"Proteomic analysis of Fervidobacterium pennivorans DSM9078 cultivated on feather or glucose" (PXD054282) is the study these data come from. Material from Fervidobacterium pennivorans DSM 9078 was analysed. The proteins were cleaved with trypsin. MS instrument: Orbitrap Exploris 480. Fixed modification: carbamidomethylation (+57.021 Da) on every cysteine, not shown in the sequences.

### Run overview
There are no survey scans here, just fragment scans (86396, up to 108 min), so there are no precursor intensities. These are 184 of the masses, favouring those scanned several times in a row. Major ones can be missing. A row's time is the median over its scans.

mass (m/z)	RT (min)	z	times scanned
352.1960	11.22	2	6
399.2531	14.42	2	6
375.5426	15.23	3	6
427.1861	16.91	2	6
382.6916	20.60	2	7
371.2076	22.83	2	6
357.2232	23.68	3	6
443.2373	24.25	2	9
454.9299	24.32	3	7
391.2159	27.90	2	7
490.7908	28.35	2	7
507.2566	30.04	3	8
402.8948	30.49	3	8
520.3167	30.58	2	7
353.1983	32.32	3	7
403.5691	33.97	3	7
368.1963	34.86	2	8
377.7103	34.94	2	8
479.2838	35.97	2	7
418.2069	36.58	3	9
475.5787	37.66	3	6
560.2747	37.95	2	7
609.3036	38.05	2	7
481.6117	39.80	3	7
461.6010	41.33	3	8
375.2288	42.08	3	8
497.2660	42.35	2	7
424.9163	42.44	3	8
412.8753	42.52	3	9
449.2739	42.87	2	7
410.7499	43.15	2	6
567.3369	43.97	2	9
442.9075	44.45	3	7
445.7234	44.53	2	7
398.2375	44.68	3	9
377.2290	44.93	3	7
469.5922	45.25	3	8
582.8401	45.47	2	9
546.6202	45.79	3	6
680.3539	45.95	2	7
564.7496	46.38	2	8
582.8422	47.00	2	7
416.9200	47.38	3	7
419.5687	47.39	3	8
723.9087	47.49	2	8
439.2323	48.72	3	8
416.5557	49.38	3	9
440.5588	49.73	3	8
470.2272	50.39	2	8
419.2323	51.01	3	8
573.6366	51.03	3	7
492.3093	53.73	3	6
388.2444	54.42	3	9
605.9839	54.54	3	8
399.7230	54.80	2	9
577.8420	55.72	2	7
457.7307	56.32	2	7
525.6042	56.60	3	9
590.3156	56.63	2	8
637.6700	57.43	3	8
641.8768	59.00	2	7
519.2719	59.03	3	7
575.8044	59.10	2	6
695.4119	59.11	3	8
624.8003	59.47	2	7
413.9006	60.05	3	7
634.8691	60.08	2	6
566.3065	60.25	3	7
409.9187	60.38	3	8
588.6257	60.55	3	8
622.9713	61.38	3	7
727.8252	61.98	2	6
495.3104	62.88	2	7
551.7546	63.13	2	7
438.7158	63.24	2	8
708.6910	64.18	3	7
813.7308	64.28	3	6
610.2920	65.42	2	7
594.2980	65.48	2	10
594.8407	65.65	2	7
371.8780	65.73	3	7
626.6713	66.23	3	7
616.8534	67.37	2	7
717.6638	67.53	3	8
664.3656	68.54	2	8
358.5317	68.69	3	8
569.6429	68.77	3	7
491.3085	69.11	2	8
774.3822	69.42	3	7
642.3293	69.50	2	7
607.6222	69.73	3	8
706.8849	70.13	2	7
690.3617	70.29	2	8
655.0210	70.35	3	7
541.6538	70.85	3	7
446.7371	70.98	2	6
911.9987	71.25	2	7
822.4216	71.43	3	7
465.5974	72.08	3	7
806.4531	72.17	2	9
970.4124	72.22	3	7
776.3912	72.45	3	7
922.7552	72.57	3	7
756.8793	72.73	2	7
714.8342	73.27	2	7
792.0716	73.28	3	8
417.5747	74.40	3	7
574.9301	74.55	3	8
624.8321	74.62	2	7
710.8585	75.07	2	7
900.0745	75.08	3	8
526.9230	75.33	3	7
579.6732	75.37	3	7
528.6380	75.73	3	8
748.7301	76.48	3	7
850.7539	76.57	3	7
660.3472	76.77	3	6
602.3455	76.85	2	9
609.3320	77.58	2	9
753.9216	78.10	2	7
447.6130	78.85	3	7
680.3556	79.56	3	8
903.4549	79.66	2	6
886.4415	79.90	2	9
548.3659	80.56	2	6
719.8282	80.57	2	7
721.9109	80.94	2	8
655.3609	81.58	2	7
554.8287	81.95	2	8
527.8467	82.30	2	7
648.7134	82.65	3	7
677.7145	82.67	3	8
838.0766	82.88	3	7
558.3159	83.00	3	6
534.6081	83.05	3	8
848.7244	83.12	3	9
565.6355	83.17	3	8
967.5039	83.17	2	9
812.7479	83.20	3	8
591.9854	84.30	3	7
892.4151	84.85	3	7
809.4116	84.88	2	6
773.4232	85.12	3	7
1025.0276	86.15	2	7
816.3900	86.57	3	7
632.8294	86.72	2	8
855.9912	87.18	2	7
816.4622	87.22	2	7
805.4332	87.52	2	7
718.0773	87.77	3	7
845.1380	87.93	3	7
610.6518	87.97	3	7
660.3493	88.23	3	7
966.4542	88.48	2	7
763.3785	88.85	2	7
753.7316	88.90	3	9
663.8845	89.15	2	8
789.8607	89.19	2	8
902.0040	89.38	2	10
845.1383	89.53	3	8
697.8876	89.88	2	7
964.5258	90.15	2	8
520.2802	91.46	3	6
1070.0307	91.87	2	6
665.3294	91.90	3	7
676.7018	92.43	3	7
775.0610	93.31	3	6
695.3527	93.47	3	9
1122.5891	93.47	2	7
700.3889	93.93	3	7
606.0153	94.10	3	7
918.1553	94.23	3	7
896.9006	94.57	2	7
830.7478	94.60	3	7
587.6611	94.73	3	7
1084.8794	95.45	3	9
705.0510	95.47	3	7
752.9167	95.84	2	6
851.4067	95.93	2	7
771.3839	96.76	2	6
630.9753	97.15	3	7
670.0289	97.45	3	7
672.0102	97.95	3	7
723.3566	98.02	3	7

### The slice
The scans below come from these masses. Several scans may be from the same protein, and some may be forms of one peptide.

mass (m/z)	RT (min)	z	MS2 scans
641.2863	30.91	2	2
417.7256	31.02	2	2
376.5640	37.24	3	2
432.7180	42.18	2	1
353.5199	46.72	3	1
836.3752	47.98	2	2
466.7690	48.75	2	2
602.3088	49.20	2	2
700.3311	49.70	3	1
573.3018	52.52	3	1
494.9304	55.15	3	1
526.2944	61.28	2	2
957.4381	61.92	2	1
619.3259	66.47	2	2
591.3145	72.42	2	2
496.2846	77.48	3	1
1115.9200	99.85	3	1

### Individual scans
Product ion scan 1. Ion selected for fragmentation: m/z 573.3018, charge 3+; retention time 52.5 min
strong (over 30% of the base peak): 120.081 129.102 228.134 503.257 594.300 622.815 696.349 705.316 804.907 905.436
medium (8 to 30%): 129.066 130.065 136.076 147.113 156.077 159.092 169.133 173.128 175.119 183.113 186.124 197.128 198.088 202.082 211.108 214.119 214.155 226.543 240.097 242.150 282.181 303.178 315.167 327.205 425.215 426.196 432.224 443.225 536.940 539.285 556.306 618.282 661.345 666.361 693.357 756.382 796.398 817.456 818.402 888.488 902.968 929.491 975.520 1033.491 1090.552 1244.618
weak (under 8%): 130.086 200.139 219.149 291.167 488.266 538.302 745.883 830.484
Candidate: INVFGPDSAGARLEGSK
ID confidence: 0.99
From: phosphoribosylamine--glycine ligase (Ferpe_1968, H9UES3)
What each peak is:
- Imm-F, 120.081
- y1-H2O, 129.102
- y1-NH3, 130.086
- y1, 147.113
- a2, 200.139
- b2-NH3, 211.108
- b2, 228.134
- y3, 291.167
- b3, 327.205
- y10 2+, 488.266
- y12 2+, 594.300
- y13 2+, 622.815
- y14 2+, 696.349
- y15 2+, 745.883
- y8, 817.456
- y9, 888.488
- y10, 975.520
- y11, 1090.552
- y13, 1244.618

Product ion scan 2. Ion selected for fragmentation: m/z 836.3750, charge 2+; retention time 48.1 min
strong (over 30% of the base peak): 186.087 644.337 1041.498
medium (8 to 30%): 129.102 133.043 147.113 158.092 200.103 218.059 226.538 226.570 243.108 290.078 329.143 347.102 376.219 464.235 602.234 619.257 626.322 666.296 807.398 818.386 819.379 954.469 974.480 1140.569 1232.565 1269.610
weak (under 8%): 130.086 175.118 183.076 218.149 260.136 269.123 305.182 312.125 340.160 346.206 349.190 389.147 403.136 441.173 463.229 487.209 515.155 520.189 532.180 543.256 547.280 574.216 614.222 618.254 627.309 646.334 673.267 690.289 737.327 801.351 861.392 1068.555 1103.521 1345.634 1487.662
Candidate: NAGCEVSFYPGNAGTK
ID confidence: 0.99
From: phosphoribosylamine--glycine ligase (Ferpe_1968, H9UES3)
What each peak is:
- y1-H2O, 129.102
- y1-NH3, 130.086
- Imm-C(cam), 133.043
- y1, 147.113
- a2, 158.092
- b2, 186.087
- internal-GC, 218.059
- b3, 243.108
- internal-PGN, 269.123
- internal-CE, 290.078
- y3, 305.182
- internal-PGNA, 340.160
- internal-GCE, 347.102
- y4, 376.219
- internal-CEV, 389.147
- b4, 403.136
- b5-NH3, 515.155
- b5, 532.180
- y6, 547.280
- b6-NH3, 614.222
- y7-H2O, 626.322
- y7-NH3, 627.309
- y7, 644.337
- y8, 807.398
- y9, 954.469
- y10, 1041.498
- y11, 1140.569
- y12, 1269.610

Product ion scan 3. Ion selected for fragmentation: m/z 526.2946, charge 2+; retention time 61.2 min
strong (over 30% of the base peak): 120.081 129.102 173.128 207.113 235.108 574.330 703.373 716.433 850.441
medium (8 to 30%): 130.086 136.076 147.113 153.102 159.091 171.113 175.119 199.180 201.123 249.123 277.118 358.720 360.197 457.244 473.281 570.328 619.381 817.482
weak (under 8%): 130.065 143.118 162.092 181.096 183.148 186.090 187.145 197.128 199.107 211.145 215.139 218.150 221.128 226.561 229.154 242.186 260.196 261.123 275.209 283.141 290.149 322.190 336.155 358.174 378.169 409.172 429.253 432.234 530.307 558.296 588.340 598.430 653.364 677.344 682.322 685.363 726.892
Candidate: SFTPPYVIK
ID confidence: 0.99
From: phosphoribosylamine--glycine ligase (Ferpe_1968, H9UES3)
What each peak is:
- Imm-F, 120.081
- y1-H2O, 129.102
- y1-NH3, 130.086
- Imm-Y, 136.076
- y1, 147.113
- internal-TP-CO, 171.113
- internal-TP-H2O, 181.096
- internal-TP, 199.107
- a2, 207.113
- internal-FT-CO, 221.128
- b2, 235.108
- y2-H2O, 242.186
- internal-FT, 249.123
- y2, 260.196
- internal-PY, 261.123
- b3, 336.155
- internal-PPY, 358.174
- y6 2+, 358.720
- internal-PPYV, 457.244
- internal-PPYVI, 570.328
- y5, 619.381
- y6, 716.433
- y7, 817.482
Probably co-isolated: SLFETIANR (2+), giving y1 175.119, b2 201.123, y3 360.197, y4 473.281, y5 574.330, y6 703.373, y7 850.441

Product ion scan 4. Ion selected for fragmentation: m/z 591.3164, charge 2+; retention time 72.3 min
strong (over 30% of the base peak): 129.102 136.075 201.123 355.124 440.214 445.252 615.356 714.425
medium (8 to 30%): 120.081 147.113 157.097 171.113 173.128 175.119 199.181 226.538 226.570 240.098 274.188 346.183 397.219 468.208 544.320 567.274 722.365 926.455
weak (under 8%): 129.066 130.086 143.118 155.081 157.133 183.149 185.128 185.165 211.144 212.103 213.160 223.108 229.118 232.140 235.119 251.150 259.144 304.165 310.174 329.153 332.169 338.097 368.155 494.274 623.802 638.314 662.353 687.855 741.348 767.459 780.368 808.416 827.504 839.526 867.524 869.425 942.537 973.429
Candidate: no confident match

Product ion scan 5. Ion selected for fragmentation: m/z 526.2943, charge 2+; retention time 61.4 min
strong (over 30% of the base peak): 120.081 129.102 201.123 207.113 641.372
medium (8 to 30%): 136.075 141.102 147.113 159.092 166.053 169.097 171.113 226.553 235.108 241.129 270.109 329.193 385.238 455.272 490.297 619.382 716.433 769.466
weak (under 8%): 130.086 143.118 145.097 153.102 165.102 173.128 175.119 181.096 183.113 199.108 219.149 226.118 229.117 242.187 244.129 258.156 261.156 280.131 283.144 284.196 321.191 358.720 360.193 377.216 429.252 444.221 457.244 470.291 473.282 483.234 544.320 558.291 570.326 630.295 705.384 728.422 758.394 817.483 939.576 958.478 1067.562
The same precursor as scan 3 and at about the same time. Recurring here: that scan's b2, y1, y5, y6, y6 2+ and y7.
Candidate: SFTPPYVIK
ID confidence: 0.98
From: phosphoribosylamine--glycine ligase (Ferpe_1968, H9UES3)
What each peak is:
- Imm-F, 120.081
- y1-H2O, 129.102
- y1-NH3, 130.086
- Imm-Y, 136.075
- y1, 147.113
- a2, 207.113
- b2, 235.108
- y2-H2O, 242.187
- y6 2+, 358.720
- internal-PYV, 360.193
- internal-PPYV, 457.244
- internal-PPYVI, 570.326
- y5, 619.382
- y6, 716.433
- y7, 817.483

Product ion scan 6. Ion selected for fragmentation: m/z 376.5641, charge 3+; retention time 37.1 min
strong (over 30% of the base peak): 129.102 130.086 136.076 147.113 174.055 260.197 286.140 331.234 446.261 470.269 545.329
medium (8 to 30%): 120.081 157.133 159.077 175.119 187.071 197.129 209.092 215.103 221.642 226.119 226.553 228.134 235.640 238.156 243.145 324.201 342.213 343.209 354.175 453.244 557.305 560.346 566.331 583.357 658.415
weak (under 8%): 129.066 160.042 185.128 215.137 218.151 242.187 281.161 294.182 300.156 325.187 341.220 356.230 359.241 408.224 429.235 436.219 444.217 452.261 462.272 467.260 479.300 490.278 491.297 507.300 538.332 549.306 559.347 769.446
Candidate: NKVQLVDALK
ID confidence: 0.99
From: phosphoribosylamine--glycine ligase (Ferpe_1968, H9UES3)
What each peak is:
- y1-H2O, 129.102
- y1-NH3, 130.086
- y1, 147.113
- internal-AL-CO, 157.133
- internal-DA-CO, 159.077
- internal-AL, 185.128
- internal-DA, 187.071
- internal-VD, 215.103
- b2-NH3, 226.119
- internal-VQ, 228.134
- b4 2+, 235.640
- y2-H2O, 242.187
- b2, 243.145
- y2, 260.197
- internal-VDA, 286.140
- internal-DAL, 300.156
- b3-H2O, 324.201
- b3-NH3, 325.187
- y3, 331.234
- internal-VQL, 341.220
- b3, 342.213
- internal-KVQ, 356.230
- y4-NH3, 429.235
- y4, 446.261
- b4-H2O, 452.261
- b4-NH3, 453.244
- b4, 470.269
- y5, 545.329
- b5-NH3, 566.331
- b5, 583.357
- y6, 658.415
- y7-NH3, 769.446

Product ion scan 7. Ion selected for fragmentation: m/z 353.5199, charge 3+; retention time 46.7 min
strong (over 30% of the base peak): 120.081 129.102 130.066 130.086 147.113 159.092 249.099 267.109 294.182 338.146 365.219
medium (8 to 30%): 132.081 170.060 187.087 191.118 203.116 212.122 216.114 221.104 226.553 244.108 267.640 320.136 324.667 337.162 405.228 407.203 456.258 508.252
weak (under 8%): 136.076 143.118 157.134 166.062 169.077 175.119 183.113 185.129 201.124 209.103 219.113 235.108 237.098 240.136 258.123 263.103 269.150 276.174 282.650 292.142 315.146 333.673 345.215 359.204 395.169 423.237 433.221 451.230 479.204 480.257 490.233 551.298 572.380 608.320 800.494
Candidate: EHAIGWAFK
ID confidence: 0.99
From: phosphoribosylamine--glycine ligase (Ferpe_1968, H9UES3)
What each peak is:
- Imm-F, 120.081
- y1-H2O, 129.102
- y1-NH3, 130.086
- y1, 147.113
- internal-AI-CO, 157.134
- Imm-W, 159.092
- y3 2+, 183.113
- internal-AI, 185.129
- internal-AF-CO, 191.118
- internal-HA, 209.103
- internal-GW-CO, 216.114
- internal-AF, 219.113
- internal-GW, 244.108
- b2-H2O, 249.099
- internal-WA, 258.123
- b2, 267.109
- y4-NH3 2+, 267.640
- y2, 294.182
- internal-GWA, 315.146
- b3-H2O, 320.136
- b3, 338.146
- y3, 365.219
- a4, 423.237
- b4-H2O, 433.221
- b4, 451.230
- a5, 480.257
- b5, 508.252
- y4, 551.298
- y5, 608.320

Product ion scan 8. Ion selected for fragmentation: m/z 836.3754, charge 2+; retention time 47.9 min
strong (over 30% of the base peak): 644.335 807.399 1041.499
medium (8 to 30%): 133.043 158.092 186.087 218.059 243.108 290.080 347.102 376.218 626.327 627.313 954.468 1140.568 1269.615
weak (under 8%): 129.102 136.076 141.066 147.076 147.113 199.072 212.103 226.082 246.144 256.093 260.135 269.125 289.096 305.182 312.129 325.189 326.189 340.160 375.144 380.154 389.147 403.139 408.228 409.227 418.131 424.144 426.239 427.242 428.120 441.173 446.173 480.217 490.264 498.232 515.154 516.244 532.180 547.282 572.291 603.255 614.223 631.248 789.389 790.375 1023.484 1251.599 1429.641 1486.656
Same precursor as scan 2 and at about the same time. Recurring here: that scan's y4, y6, y7, y8, y9, y10, y11 and y12.
Candidate: NAGCEVSFYPGNAGTK
ID confidence: 0.99
From: phosphoribosylamine--glycine ligase (Ferpe_1968, H9UES3)
What each peak is:
- y1-H2O, 129.102
- Imm-C(cam), 133.043
- Imm-Y, 136.076
- y1, 147.113
- a2, 158.092
- b2, 186.087
- internal-GC, 218.059
- b3-NH3, 226.082
- b3, 243.108
- internal-PGN, 269.125
- internal-AGC, 289.096
- internal-CE, 290.080
- y3, 305.182
- internal-PGNA, 340.160
- internal-GCE, 347.102
- a4, 375.144
- y4, 376.218
- internal-CEV, 389.147
- b4, 403.139
- internal-GCEV, 446.173
- y5, 490.264
- internal-PGNAGT, 498.232
- b5-NH3, 515.154
- b5, 532.180
- y6, 547.282
- a6, 603.255
- b6-NH3, 614.223
- y7-H2O, 626.327
- y7-NH3, 627.313
- b6, 631.248
- y7, 644.335
- y8-H2O, 789.389
- y8-NH3, 790.375
- y8, 807.399
- y9, 954.468
- y10-H2O, 1023.484
- y10, 1041.499
- y11, 1140.568
- y12-H2O, 1251.599
- y12, 1269.615
- y13, 1429.641
- y14, 1486.656

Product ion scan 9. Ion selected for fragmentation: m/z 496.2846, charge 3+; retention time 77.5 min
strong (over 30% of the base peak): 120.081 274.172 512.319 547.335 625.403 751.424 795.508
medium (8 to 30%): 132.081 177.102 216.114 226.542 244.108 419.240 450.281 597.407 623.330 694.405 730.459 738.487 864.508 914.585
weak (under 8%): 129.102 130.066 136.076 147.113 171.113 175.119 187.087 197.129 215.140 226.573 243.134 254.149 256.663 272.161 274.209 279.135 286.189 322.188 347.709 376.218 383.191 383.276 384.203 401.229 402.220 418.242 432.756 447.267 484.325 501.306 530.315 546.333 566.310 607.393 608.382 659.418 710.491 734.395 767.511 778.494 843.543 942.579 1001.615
Candidate: GWELSAIAIVSGRK
ID confidence: 0.90
From: phosphoribosylamine--glycine ligase (Ferpe_1968, H9UES3)
What each peak is:
- y1-H2O, 129.102
- y1, 147.113
- a2, 216.114
- b2, 244.108
- y2-NH3, 286.189
- y4, 447.267
- y10 2+, 501.306
- y5, 546.333
- y6, 659.418
- y7, 730.459
- y8, 843.543
- y9, 914.585
- y10, 1001.615
Probably co-isolated: RLLELLGFPFRK (3+), giving b3 383.276, y3 450.281, b4 512.319, y4 547.335, b5 625.403, y5 694.405, b6 738.487, y6 751.424, b7 795.508, y7 864.508, b8 942.579

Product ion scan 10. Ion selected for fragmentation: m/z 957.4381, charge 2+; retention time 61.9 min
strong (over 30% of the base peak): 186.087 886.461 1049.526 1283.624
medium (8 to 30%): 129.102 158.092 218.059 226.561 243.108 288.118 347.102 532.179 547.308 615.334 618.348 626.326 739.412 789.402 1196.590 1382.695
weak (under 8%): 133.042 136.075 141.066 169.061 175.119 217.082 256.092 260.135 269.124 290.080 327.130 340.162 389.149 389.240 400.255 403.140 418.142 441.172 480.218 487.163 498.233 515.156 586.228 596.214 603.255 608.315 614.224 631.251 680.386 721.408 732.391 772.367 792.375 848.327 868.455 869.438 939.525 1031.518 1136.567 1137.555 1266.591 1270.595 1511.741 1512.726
Against scan 8, the neutral mass is about 242.13 Da heavier. Recurring here: scan 8's b2, b3, b4, b5 and b6. Moved by the same mass: that scan's y1 to 389.240 (y3 here), y3 to 547.308 (y5 here), y4 to 618.348 (y6 here), y5 to 732.391 (y7 here), y6 to 789.402 (y8 here).
Candidate: NAGCEVSFYPGNAGTKLE
ID confidence: 0.99
From: phosphoribosylamine--glycine ligase (Ferpe_1968, H9UES3)
What each peak is:
- Imm-C(cam), 133.042
- Imm-Y, 136.075
- a2, 158.092
- b2-NH3, 169.061
- b2, 186.087
- internal-GC, 218.059
- b3, 243.108
- internal-PGN, 269.124
- internal-CE, 290.080
- internal-PGNA, 340.162
- internal-GCE, 347.102
- internal-CEV, 389.149
- y3, 389.240
- internal-GTKL, 400.255
- b4, 403.140
- internal-AGCE, 418.142
- internal-PGNAGT, 498.233
- b5-NH3, 515.156
- b5, 532.179
- y5, 547.308
- a6, 603.255
- b6-NH3, 614.224
- y6, 618.348
- b6, 631.251
- y7, 732.391
- y8, 789.402
- b8-NH3, 848.327
- y9-H2O, 868.455
- y9-NH3, 869.438
- y9, 886.461
- y10-H2O, 1031.518
- y10, 1049.526
- y11, 1196.590
- y12-NH3, 1266.591
- y12, 1283.624
- y13, 1382.695
- y14, 1511.741

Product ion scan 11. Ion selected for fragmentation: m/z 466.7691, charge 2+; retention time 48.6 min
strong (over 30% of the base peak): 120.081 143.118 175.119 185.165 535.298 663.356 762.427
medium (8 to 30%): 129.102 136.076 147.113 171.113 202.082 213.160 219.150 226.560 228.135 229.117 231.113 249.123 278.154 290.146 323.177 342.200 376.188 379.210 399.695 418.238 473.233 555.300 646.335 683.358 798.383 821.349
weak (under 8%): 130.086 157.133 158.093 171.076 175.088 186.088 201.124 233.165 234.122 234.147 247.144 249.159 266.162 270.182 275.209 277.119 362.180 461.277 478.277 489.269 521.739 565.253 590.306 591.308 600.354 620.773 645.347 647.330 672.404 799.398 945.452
Candidate: GIVQGVGFR
ID confidence: 0.99
From: Acylphosphatase (Ferpe_1657, H9UDX2)
What each peak is:
- Imm-F, 120.081
- a2, 143.118
- y1-NH3, 158.093
- b2, 171.113
- y1, 175.119
- internal-IV-CO, 185.165
- internal-QG, 186.088
- internal-IV, 213.160
- internal-VQ, 228.135
- b3, 270.182
- y3-NH3, 362.180
- y3, 379.210
- y4, 478.277
- y5, 535.298
- y6-NH3, 646.335
- y6, 663.356
- y7, 762.427

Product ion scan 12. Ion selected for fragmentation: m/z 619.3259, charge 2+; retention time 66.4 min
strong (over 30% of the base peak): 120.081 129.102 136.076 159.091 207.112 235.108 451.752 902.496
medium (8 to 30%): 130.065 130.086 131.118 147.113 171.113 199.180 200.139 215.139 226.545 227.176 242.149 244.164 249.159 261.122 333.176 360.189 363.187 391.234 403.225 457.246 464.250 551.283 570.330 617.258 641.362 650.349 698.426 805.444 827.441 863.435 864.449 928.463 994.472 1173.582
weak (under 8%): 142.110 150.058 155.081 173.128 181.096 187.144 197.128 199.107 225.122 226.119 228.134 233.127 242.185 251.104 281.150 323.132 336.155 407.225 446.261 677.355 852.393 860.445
Compared with scan 3, this peptide measures about 186.06 Da heavier. Shared peaks include that scan's b2 and b3. Shifted by that mass, divided by the ion's charge: scan 3's y1 to 333.176 (y3 here), y2 to 446.261 (y4 here), y5 to 805.444 (y7 here), y6 to 902.496 (y8 here), y6 2+ to 451.752 (y8 2+ here).
Candidate: SFTPPYVIKAD
ID confidence: 0.98
From: phosphoribosylamine--glycine ligase (Ferpe_1968, H9UES3)
What each peak is:
- Imm-F, 120.081
- Imm-Y, 136.076
- a2, 207.112
- b2, 235.108
- y3, 333.176
- b3, 336.155
- internal-PYV, 360.189
- y7 2+, 403.225
- y4, 446.261
- y8 2+, 451.752
- internal-PPYV, 457.246
- internal-PPYVI, 570.330
- internal-PPYVIK, 698.426
- y7, 805.444
- y8, 902.496

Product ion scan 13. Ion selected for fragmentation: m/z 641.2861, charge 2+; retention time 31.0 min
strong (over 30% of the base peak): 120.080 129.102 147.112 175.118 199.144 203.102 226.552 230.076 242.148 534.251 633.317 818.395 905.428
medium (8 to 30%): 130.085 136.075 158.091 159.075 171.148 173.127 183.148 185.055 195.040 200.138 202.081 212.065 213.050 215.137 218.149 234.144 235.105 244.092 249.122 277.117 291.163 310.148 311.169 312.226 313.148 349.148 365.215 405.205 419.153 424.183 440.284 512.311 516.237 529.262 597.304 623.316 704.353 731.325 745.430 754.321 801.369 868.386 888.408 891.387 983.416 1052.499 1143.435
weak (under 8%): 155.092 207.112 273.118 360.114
Candidate: DNFSNAVENGSK
ID confidence: 0.99
From: phosphoribosylamine--glycine ligase (Ferpe_1968, H9UES3)
What each peak is:
- Imm-F, 120.080
- y1-H2O, 129.102
- y1-NH3, 130.085
- y1, 147.112
- a2, 202.081
- internal-FS-CO, 207.112
- b2-H2O, 212.065
- b2-NH3, 213.050
- b2, 230.076
- y2, 234.144
- internal-FS, 235.105
- internal-EN, 244.092
- internal-SNA, 273.118
- y3, 291.163
- a3, 349.148
- b3-NH3, 360.114
- y4, 405.205
- y5-H2O, 516.237
- y5, 534.251
- y6, 633.317
- y7, 704.353
- y8-NH3, 801.369
- y8, 818.395
- y9-NH3, 888.408
- y9, 905.428
- y10, 1052.499

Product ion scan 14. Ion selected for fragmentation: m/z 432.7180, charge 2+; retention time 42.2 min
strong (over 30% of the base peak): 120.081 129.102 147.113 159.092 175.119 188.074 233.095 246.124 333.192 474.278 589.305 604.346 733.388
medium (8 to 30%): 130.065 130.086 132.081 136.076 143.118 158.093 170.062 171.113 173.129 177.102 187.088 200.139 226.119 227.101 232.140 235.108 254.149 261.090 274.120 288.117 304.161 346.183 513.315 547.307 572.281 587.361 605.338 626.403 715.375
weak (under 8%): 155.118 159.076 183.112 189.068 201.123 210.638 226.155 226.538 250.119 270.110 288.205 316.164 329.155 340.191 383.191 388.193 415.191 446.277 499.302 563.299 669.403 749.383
Candidate: MEGTIWK
ID confidence: 0.85
From: Acylphosphatase (Ferpe_1657, H9UDX2)
What each peak is:
- y1-H2O, 129.102
- y1-NH3, 130.086
- y1, 147.113
- Imm-W, 159.092
- a2, 233.095
- b2, 261.090
- internal-EGT-H2O, 270.110
- internal-EGT, 288.117
- y2-NH3, 316.164
- y2, 333.192
- y3, 446.277
- y5, 604.346
- y6-H2O, 715.375
- y6, 733.388

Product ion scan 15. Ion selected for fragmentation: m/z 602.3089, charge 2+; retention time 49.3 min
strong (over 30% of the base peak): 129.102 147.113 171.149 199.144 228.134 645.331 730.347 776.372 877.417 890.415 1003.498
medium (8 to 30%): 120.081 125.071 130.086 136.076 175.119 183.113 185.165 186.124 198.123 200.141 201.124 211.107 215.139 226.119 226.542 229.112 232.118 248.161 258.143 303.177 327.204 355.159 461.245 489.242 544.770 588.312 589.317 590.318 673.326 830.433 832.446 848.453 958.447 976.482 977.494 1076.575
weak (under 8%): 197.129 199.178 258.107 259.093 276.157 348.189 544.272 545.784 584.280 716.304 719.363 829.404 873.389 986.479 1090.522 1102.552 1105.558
Relative to scan 1, this peptide measures about 514.28 Da lighter. Shared peaks include scan 1's b2 and b3. Moved by the same mass: that scan's y8 to 303.177 (y3 here), y10 to 461.245 (y5 here), y13 to 730.347 (y8 here).
Candidate: INVFGPDSAGAR
ID confidence: 0.99
From: phosphoribosylamine--glycine ligase (Ferpe_1968, H9UES3)
What each peak is:
- Imm-F, 120.081
- y1, 175.119
- a2, 200.141
- b2-NH3, 211.107
- b2, 228.134
- y3, 303.177
- b3, 327.204
- y5, 461.245
- y7, 673.326
- y8, 730.347
- y9, 877.417
- y10, 976.482
- y11, 1090.522
Probably co-isolated: VVINMGVGEGAR (2+), giving b2 199.144, y5 489.242, y6 588.312, y7 645.331, y8 776.372, y9 890.415, y10 1003.498

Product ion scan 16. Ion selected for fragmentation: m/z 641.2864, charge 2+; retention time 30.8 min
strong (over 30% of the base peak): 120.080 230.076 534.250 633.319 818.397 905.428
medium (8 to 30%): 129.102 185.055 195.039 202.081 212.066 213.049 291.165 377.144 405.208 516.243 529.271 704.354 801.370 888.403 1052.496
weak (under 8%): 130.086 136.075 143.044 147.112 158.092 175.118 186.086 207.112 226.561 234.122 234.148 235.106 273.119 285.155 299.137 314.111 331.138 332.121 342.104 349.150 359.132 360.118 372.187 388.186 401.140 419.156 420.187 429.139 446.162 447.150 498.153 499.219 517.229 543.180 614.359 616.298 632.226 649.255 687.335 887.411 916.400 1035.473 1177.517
Same precursor as scan 13 and at about the same time. Recurring here: that scan's y3, y4, y5, y6, y7, y8, y9 and y10.
Candidate: DNFSNAVENGSK
ID confidence: 0.99
From: phosphoribosylamine--glycine ligase (Ferpe_1968, H9UES3)
What each peak is:
- Imm-F, 120.080
- y1-H2O, 129.102
- y1-NH3, 130.086
- y1, 147.112
- internal-NA-CO, 158.092
- internal-NA, 186.086
- a2, 202.081
- internal-FS-CO, 207.112
- b2-H2O, 212.066
- b2-NH3, 213.049
- b2, 230.076
- internal-FS, 235.106
- internal-SNA, 273.119
- internal-NAV, 285.155
- y3, 291.165
- a3, 349.150
- b3-H2O, 359.132
- b3-NH3, 360.118
- internal-SNAV, 372.187
- b3, 377.144
- y4, 405.208
- internal-FSNA, 420.187
- b4-H2O, 446.162
- b4-NH3, 447.150
- y5-H2O, 516.243
- y5, 534.250
- b6-NH3, 632.226
- y6, 633.319
- b6, 649.255
- y7-NH3, 687.335
- y7, 704.354
- y8-NH3, 801.370
- y8, 818.397
- y9-H2O, 887.411
- y9-NH3, 888.403
- y9, 905.428
- y10-NH3, 1035.473
- y10, 1052.496

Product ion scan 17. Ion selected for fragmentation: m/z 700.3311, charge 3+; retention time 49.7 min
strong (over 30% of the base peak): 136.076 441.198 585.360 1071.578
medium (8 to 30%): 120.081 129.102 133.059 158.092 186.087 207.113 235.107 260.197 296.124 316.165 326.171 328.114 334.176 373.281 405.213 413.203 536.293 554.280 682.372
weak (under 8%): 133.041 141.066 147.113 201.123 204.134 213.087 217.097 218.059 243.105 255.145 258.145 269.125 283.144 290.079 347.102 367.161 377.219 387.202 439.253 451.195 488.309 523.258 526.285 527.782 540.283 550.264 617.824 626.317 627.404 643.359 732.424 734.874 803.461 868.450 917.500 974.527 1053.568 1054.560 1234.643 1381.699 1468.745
Relative to scan 10, this peptide measures about 185.11 Da heavier. Shared peaks include that scan's b2 and b3. Moved by the same mass: scan 10's y5 to 732.424 (y7 here), y6 to 803.461 (y8 here), y7 to 917.500 (y9 here), y8 to 974.527 (y10 here), y9 to 1071.578 (y11 here).
Candidate: NAGCEVSFYPGNAGTKLEGK
ID confidence: 0.99
From: phosphoribosylamine--glycine ligase (Ferpe_1968, H9UES3)
What each peak is:
- Imm-F, 120.081
- y1-H2O, 129.102
- Imm-C(cam), 133.041
- Imm-Y, 136.076
- y1, 147.113
- a2, 158.092
- b2, 186.087
- y2, 204.134
- b3, 243.105
- internal-PGN, 269.125
- internal-VSF-H2O, 316.165
- internal-VSF, 334.176
- internal-GCE, 347.102
- y11-NH3 2+, 527.782
- y11 2+, 536.293
- y12 2+, 617.824
- y7, 732.424
- y14 2+, 734.874
- y8, 803.461
- y9, 917.500
- y10, 974.527
- y11-H2O, 1053.568
- y11-NH3, 1054.560
- y11, 1071.578
- y12, 1234.643
- y13, 1381.699
- y14, 1468.745

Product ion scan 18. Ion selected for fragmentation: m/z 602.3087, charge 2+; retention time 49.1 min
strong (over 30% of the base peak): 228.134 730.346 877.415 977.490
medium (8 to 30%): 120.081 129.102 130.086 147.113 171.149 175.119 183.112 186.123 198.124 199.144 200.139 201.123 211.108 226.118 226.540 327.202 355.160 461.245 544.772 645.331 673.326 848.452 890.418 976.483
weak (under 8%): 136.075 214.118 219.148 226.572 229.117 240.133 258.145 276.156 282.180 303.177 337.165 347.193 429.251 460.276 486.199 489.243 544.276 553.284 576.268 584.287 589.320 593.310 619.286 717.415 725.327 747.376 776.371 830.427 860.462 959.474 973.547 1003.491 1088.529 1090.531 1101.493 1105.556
Same precursor as scan 15 and at about the same time. Shared peaks include that scan's y1, y3, y5, y7, y8, y9, y10 and y11.
Candidate: INVFGPDSAGAR
ID confidence: 0.99
From: phosphoribosylamine--glycine ligase (Ferpe_1968, H9UES3)
What each peak is:
- Imm-F, 120.081
- y1, 175.119
- internal-NV-CO, 186.123
- a2, 200.139
- b2-NH3, 211.108
- internal-NV, 214.118
- b2, 228.134
- y3, 303.177
- b3, 327.202
- y7 2+, 337.165
- y5, 461.245
- y6, 576.268
- y7, 673.326
- y8, 730.346
- y9, 877.415
- y10, 976.483
- y11, 1090.531
Probably co-isolated: VVINMGVGEGAR (2+), giving b2 199.144, y5 489.243, y7 645.331, y8 776.371, y9 890.418, y10 1003.491

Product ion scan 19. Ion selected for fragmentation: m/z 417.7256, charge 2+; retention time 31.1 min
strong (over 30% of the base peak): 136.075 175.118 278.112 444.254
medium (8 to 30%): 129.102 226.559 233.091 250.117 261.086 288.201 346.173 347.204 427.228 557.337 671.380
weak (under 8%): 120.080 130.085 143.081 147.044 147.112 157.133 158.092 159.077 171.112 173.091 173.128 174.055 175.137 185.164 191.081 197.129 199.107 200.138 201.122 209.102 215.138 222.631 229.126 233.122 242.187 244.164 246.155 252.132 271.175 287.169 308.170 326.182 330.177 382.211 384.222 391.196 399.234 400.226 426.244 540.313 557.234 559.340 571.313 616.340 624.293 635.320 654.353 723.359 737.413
Candidate: YNIPTAR
ID confidence: 0.99
From: phosphoribosylamine--glycine ligase (Ferpe_1968, H9UES3)
What each peak is:
- Imm-Y, 136.075
- y1-NH3, 158.092
- internal-PT-CO, 171.112
- internal-TA, 173.091
- y1, 175.118
- internal-PT, 199.107
- y4 2+, 222.631
- y2-NH3, 229.126
- y2, 246.155
- a2, 250.117
- b2-NH3, 261.086
- b2, 278.112
- y3-NH3, 330.177
- y3, 347.204
- b3, 391.196
- y4-H2O, 426.244
- y4-NH3, 427.228
- y4, 444.254
- y5-NH3, 540.313
- y5, 557.337
- y6-NH3, 654.353
- y6, 671.380

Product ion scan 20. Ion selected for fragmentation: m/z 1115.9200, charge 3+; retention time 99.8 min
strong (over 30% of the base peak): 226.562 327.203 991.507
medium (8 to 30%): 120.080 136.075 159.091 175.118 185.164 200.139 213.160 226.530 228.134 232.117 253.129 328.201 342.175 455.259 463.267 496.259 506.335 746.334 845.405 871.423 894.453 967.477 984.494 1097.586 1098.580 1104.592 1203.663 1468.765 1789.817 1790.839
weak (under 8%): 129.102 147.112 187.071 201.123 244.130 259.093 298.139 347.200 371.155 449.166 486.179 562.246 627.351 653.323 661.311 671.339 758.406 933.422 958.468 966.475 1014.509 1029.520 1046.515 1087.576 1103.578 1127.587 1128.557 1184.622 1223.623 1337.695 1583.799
Candidate: NLNISEAELLSGNILGEFDLVIPGSEDFLVK
ID confidence: 0.99
From: phosphoribosylamine--glycine ligase (Ferpe_1968, H9UES3)
What each peak is:
- Imm-F, 120.080
- y1-H2O, 129.102
- y1, 147.112
- internal-LV-CO, 185.164
- internal-GE, 187.071
- a2, 200.139
- internal-IS, 201.123
- internal-LV, 213.160
- b2, 228.134
- b3, 342.175
- internal-PGSE, 371.155
- internal-GEFD, 449.166
- b4, 455.259
- y9 2+, 496.259
- y4, 506.335
- b6-H2O, 653.323
- b6, 671.339
- b8, 871.423
- y8, 894.453
- b9-H2O, 966.475
- b9-NH3, 967.477
- b9, 984.494
- y9, 991.507
- y10-NH3, 1087.576
- b10, 1097.586
- y10, 1104.592
- b11, 1184.622
- y11, 1203.663
- b12-H2O, 1223.623
- b14, 1468.765

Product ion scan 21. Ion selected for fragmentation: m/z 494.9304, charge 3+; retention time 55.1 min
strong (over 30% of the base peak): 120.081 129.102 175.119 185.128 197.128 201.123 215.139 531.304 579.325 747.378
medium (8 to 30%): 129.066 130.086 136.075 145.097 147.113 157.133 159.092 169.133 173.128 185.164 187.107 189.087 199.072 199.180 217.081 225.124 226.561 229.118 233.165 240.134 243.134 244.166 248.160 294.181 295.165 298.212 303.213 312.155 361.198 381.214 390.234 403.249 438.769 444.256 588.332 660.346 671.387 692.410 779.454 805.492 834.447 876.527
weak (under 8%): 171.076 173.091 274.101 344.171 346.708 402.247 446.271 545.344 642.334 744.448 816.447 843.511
Against scan 19, the neutral mass is about 648.33 Da heavier. The peaks in common include that scan's y1, y4 and y6.
Candidate: LFMEKYNIPTAR
ID confidence: 0.90
From: phosphoribosylamine--glycine ligase (Ferpe_1968, H9UES3)
What each peak is:
- Imm-F, 120.081
- Imm-Y, 136.075
- y1, 175.119
- a2, 233.165
- y4, 444.256
- y6, 671.387
- y7-H2O, 816.447
- y7, 834.447

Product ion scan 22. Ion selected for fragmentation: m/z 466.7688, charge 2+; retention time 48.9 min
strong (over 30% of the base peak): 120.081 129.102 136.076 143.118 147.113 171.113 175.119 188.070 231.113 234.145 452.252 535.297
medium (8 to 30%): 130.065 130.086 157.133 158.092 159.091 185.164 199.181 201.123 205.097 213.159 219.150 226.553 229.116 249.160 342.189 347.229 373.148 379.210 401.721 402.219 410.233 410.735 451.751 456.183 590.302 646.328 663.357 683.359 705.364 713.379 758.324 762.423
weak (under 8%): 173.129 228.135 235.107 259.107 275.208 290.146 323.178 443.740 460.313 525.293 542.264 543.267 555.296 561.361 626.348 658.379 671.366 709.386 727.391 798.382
Same precursor as scan 11 and at about the same time. The peaks in common include scan 11's b2, y1, y3, y5, y6 and y7.
Candidate: GIVQGVGFR
ID confidence: 0.99
From: Acylphosphatase (Ferpe_1657, H9UDX2)
What each peak is:
- Imm-F, 120.081
- a2, 143.118
- y1-NH3, 158.092
- b2, 171.113
- y1, 175.119
- y3, 379.210
- y5, 535.297
- y6-NH3, 646.328
- y6, 663.357
- y7, 762.423

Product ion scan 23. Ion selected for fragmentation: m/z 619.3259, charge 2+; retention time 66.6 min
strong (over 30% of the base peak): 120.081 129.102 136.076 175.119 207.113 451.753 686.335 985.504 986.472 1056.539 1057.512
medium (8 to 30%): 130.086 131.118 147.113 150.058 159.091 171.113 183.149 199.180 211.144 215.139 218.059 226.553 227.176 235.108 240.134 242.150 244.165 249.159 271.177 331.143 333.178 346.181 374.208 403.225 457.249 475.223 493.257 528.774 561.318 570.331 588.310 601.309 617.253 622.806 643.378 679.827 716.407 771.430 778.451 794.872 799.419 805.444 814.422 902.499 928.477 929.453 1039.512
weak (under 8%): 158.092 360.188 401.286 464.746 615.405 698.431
Candidate: SFTPPYVIKAD
ID confidence: 0.45
From: phosphoribosylamine--glycine ligase (Ferpe_1968, H9UES3), if the peptide is right
What each peak is:
- Imm-F, 120.081
- Imm-Y, 136.076
- a2, 207.113
- b2, 235.108
- y3, 333.178
- y7 2+, 403.225
- y8 2+, 451.753
- internal-PPYVI, 570.331
- y7, 805.444
- y8, 902.499

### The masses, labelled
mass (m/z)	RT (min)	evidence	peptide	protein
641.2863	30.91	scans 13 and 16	DNFSNAVENGSK	phosphoribosylamine--glycine ligase (H9UES3)
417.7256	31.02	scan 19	YNIPTAR	phosphoribosylamine--glycine ligase (H9UES3)
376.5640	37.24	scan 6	NKVQLVDALK	phosphoribosylamine--glycine ligase (H9UES3)
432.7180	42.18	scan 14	MEGTIWK	Acylphosphatase (H9UDX2)
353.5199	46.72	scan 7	EHAIGWAFK	phosphoribosylamine--glycine ligase (H9UES3)
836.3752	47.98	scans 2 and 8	NAGCEVSFYPGNAGTK	phosphoribosylamine--glycine ligase (H9UES3)
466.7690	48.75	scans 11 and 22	GIVQGVGFR	Acylphosphatase (H9UDX2)
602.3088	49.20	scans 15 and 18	INVFGPDSAGAR	phosphoribosylamine--glycine ligase (H9UES3)
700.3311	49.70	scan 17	NAGCEVSFYPGNAGTKLEGK	phosphoribosylamine--glycine ligase (H9UES3)
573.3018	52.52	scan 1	INVFGPDSAGARLEGSK	phosphoribosylamine--glycine ligase (H9UES3)
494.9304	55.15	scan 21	LFMEKYNIPTAR	phosphoribosylamine--glycine ligase (H9UES3)
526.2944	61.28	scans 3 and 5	SFTPPYVIK	phosphoribosylamine--glycine ligase (H9UES3)
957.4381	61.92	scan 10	NAGCEVSFYPGNAGTKLE	phosphoribosylamine--glycine ligase (H9UES3)
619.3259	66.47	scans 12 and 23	SFTPPYVIKAD	phosphoribosylamine--glycine ligase (H9UES3)
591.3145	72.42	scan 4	unassigned	-
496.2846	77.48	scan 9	GWELSAIAIVSGRK	phosphoribosylamine--glycine ligase (H9UES3)
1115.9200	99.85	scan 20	NLNISEAELLSGNILGEFDLVIPGSEDFLVK	phosphoribosylamine--glycine ligase (H9UES3)

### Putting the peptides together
- Scans 1, 2, 3, 5, 6, 7, 8, 9, 10, 12, 13, 15, 16, 17, 18, 19, 20 and 21: 14 peptides of phosphoribosylamine--glycine ligase (Ferpe_1968, H9UES3). These scans cover residues 19-78, 85-101, 106-117, 123-143, 155-166 and 188-201 of its 413 residues. Scan 23 may belong here too.
- Scans 11, 14 and 22: 2 peptides of Acylphosphatase (Ferpe_1657, H9UDX2). These scans cover residues 1-7 and 13-21 of its 92 residues.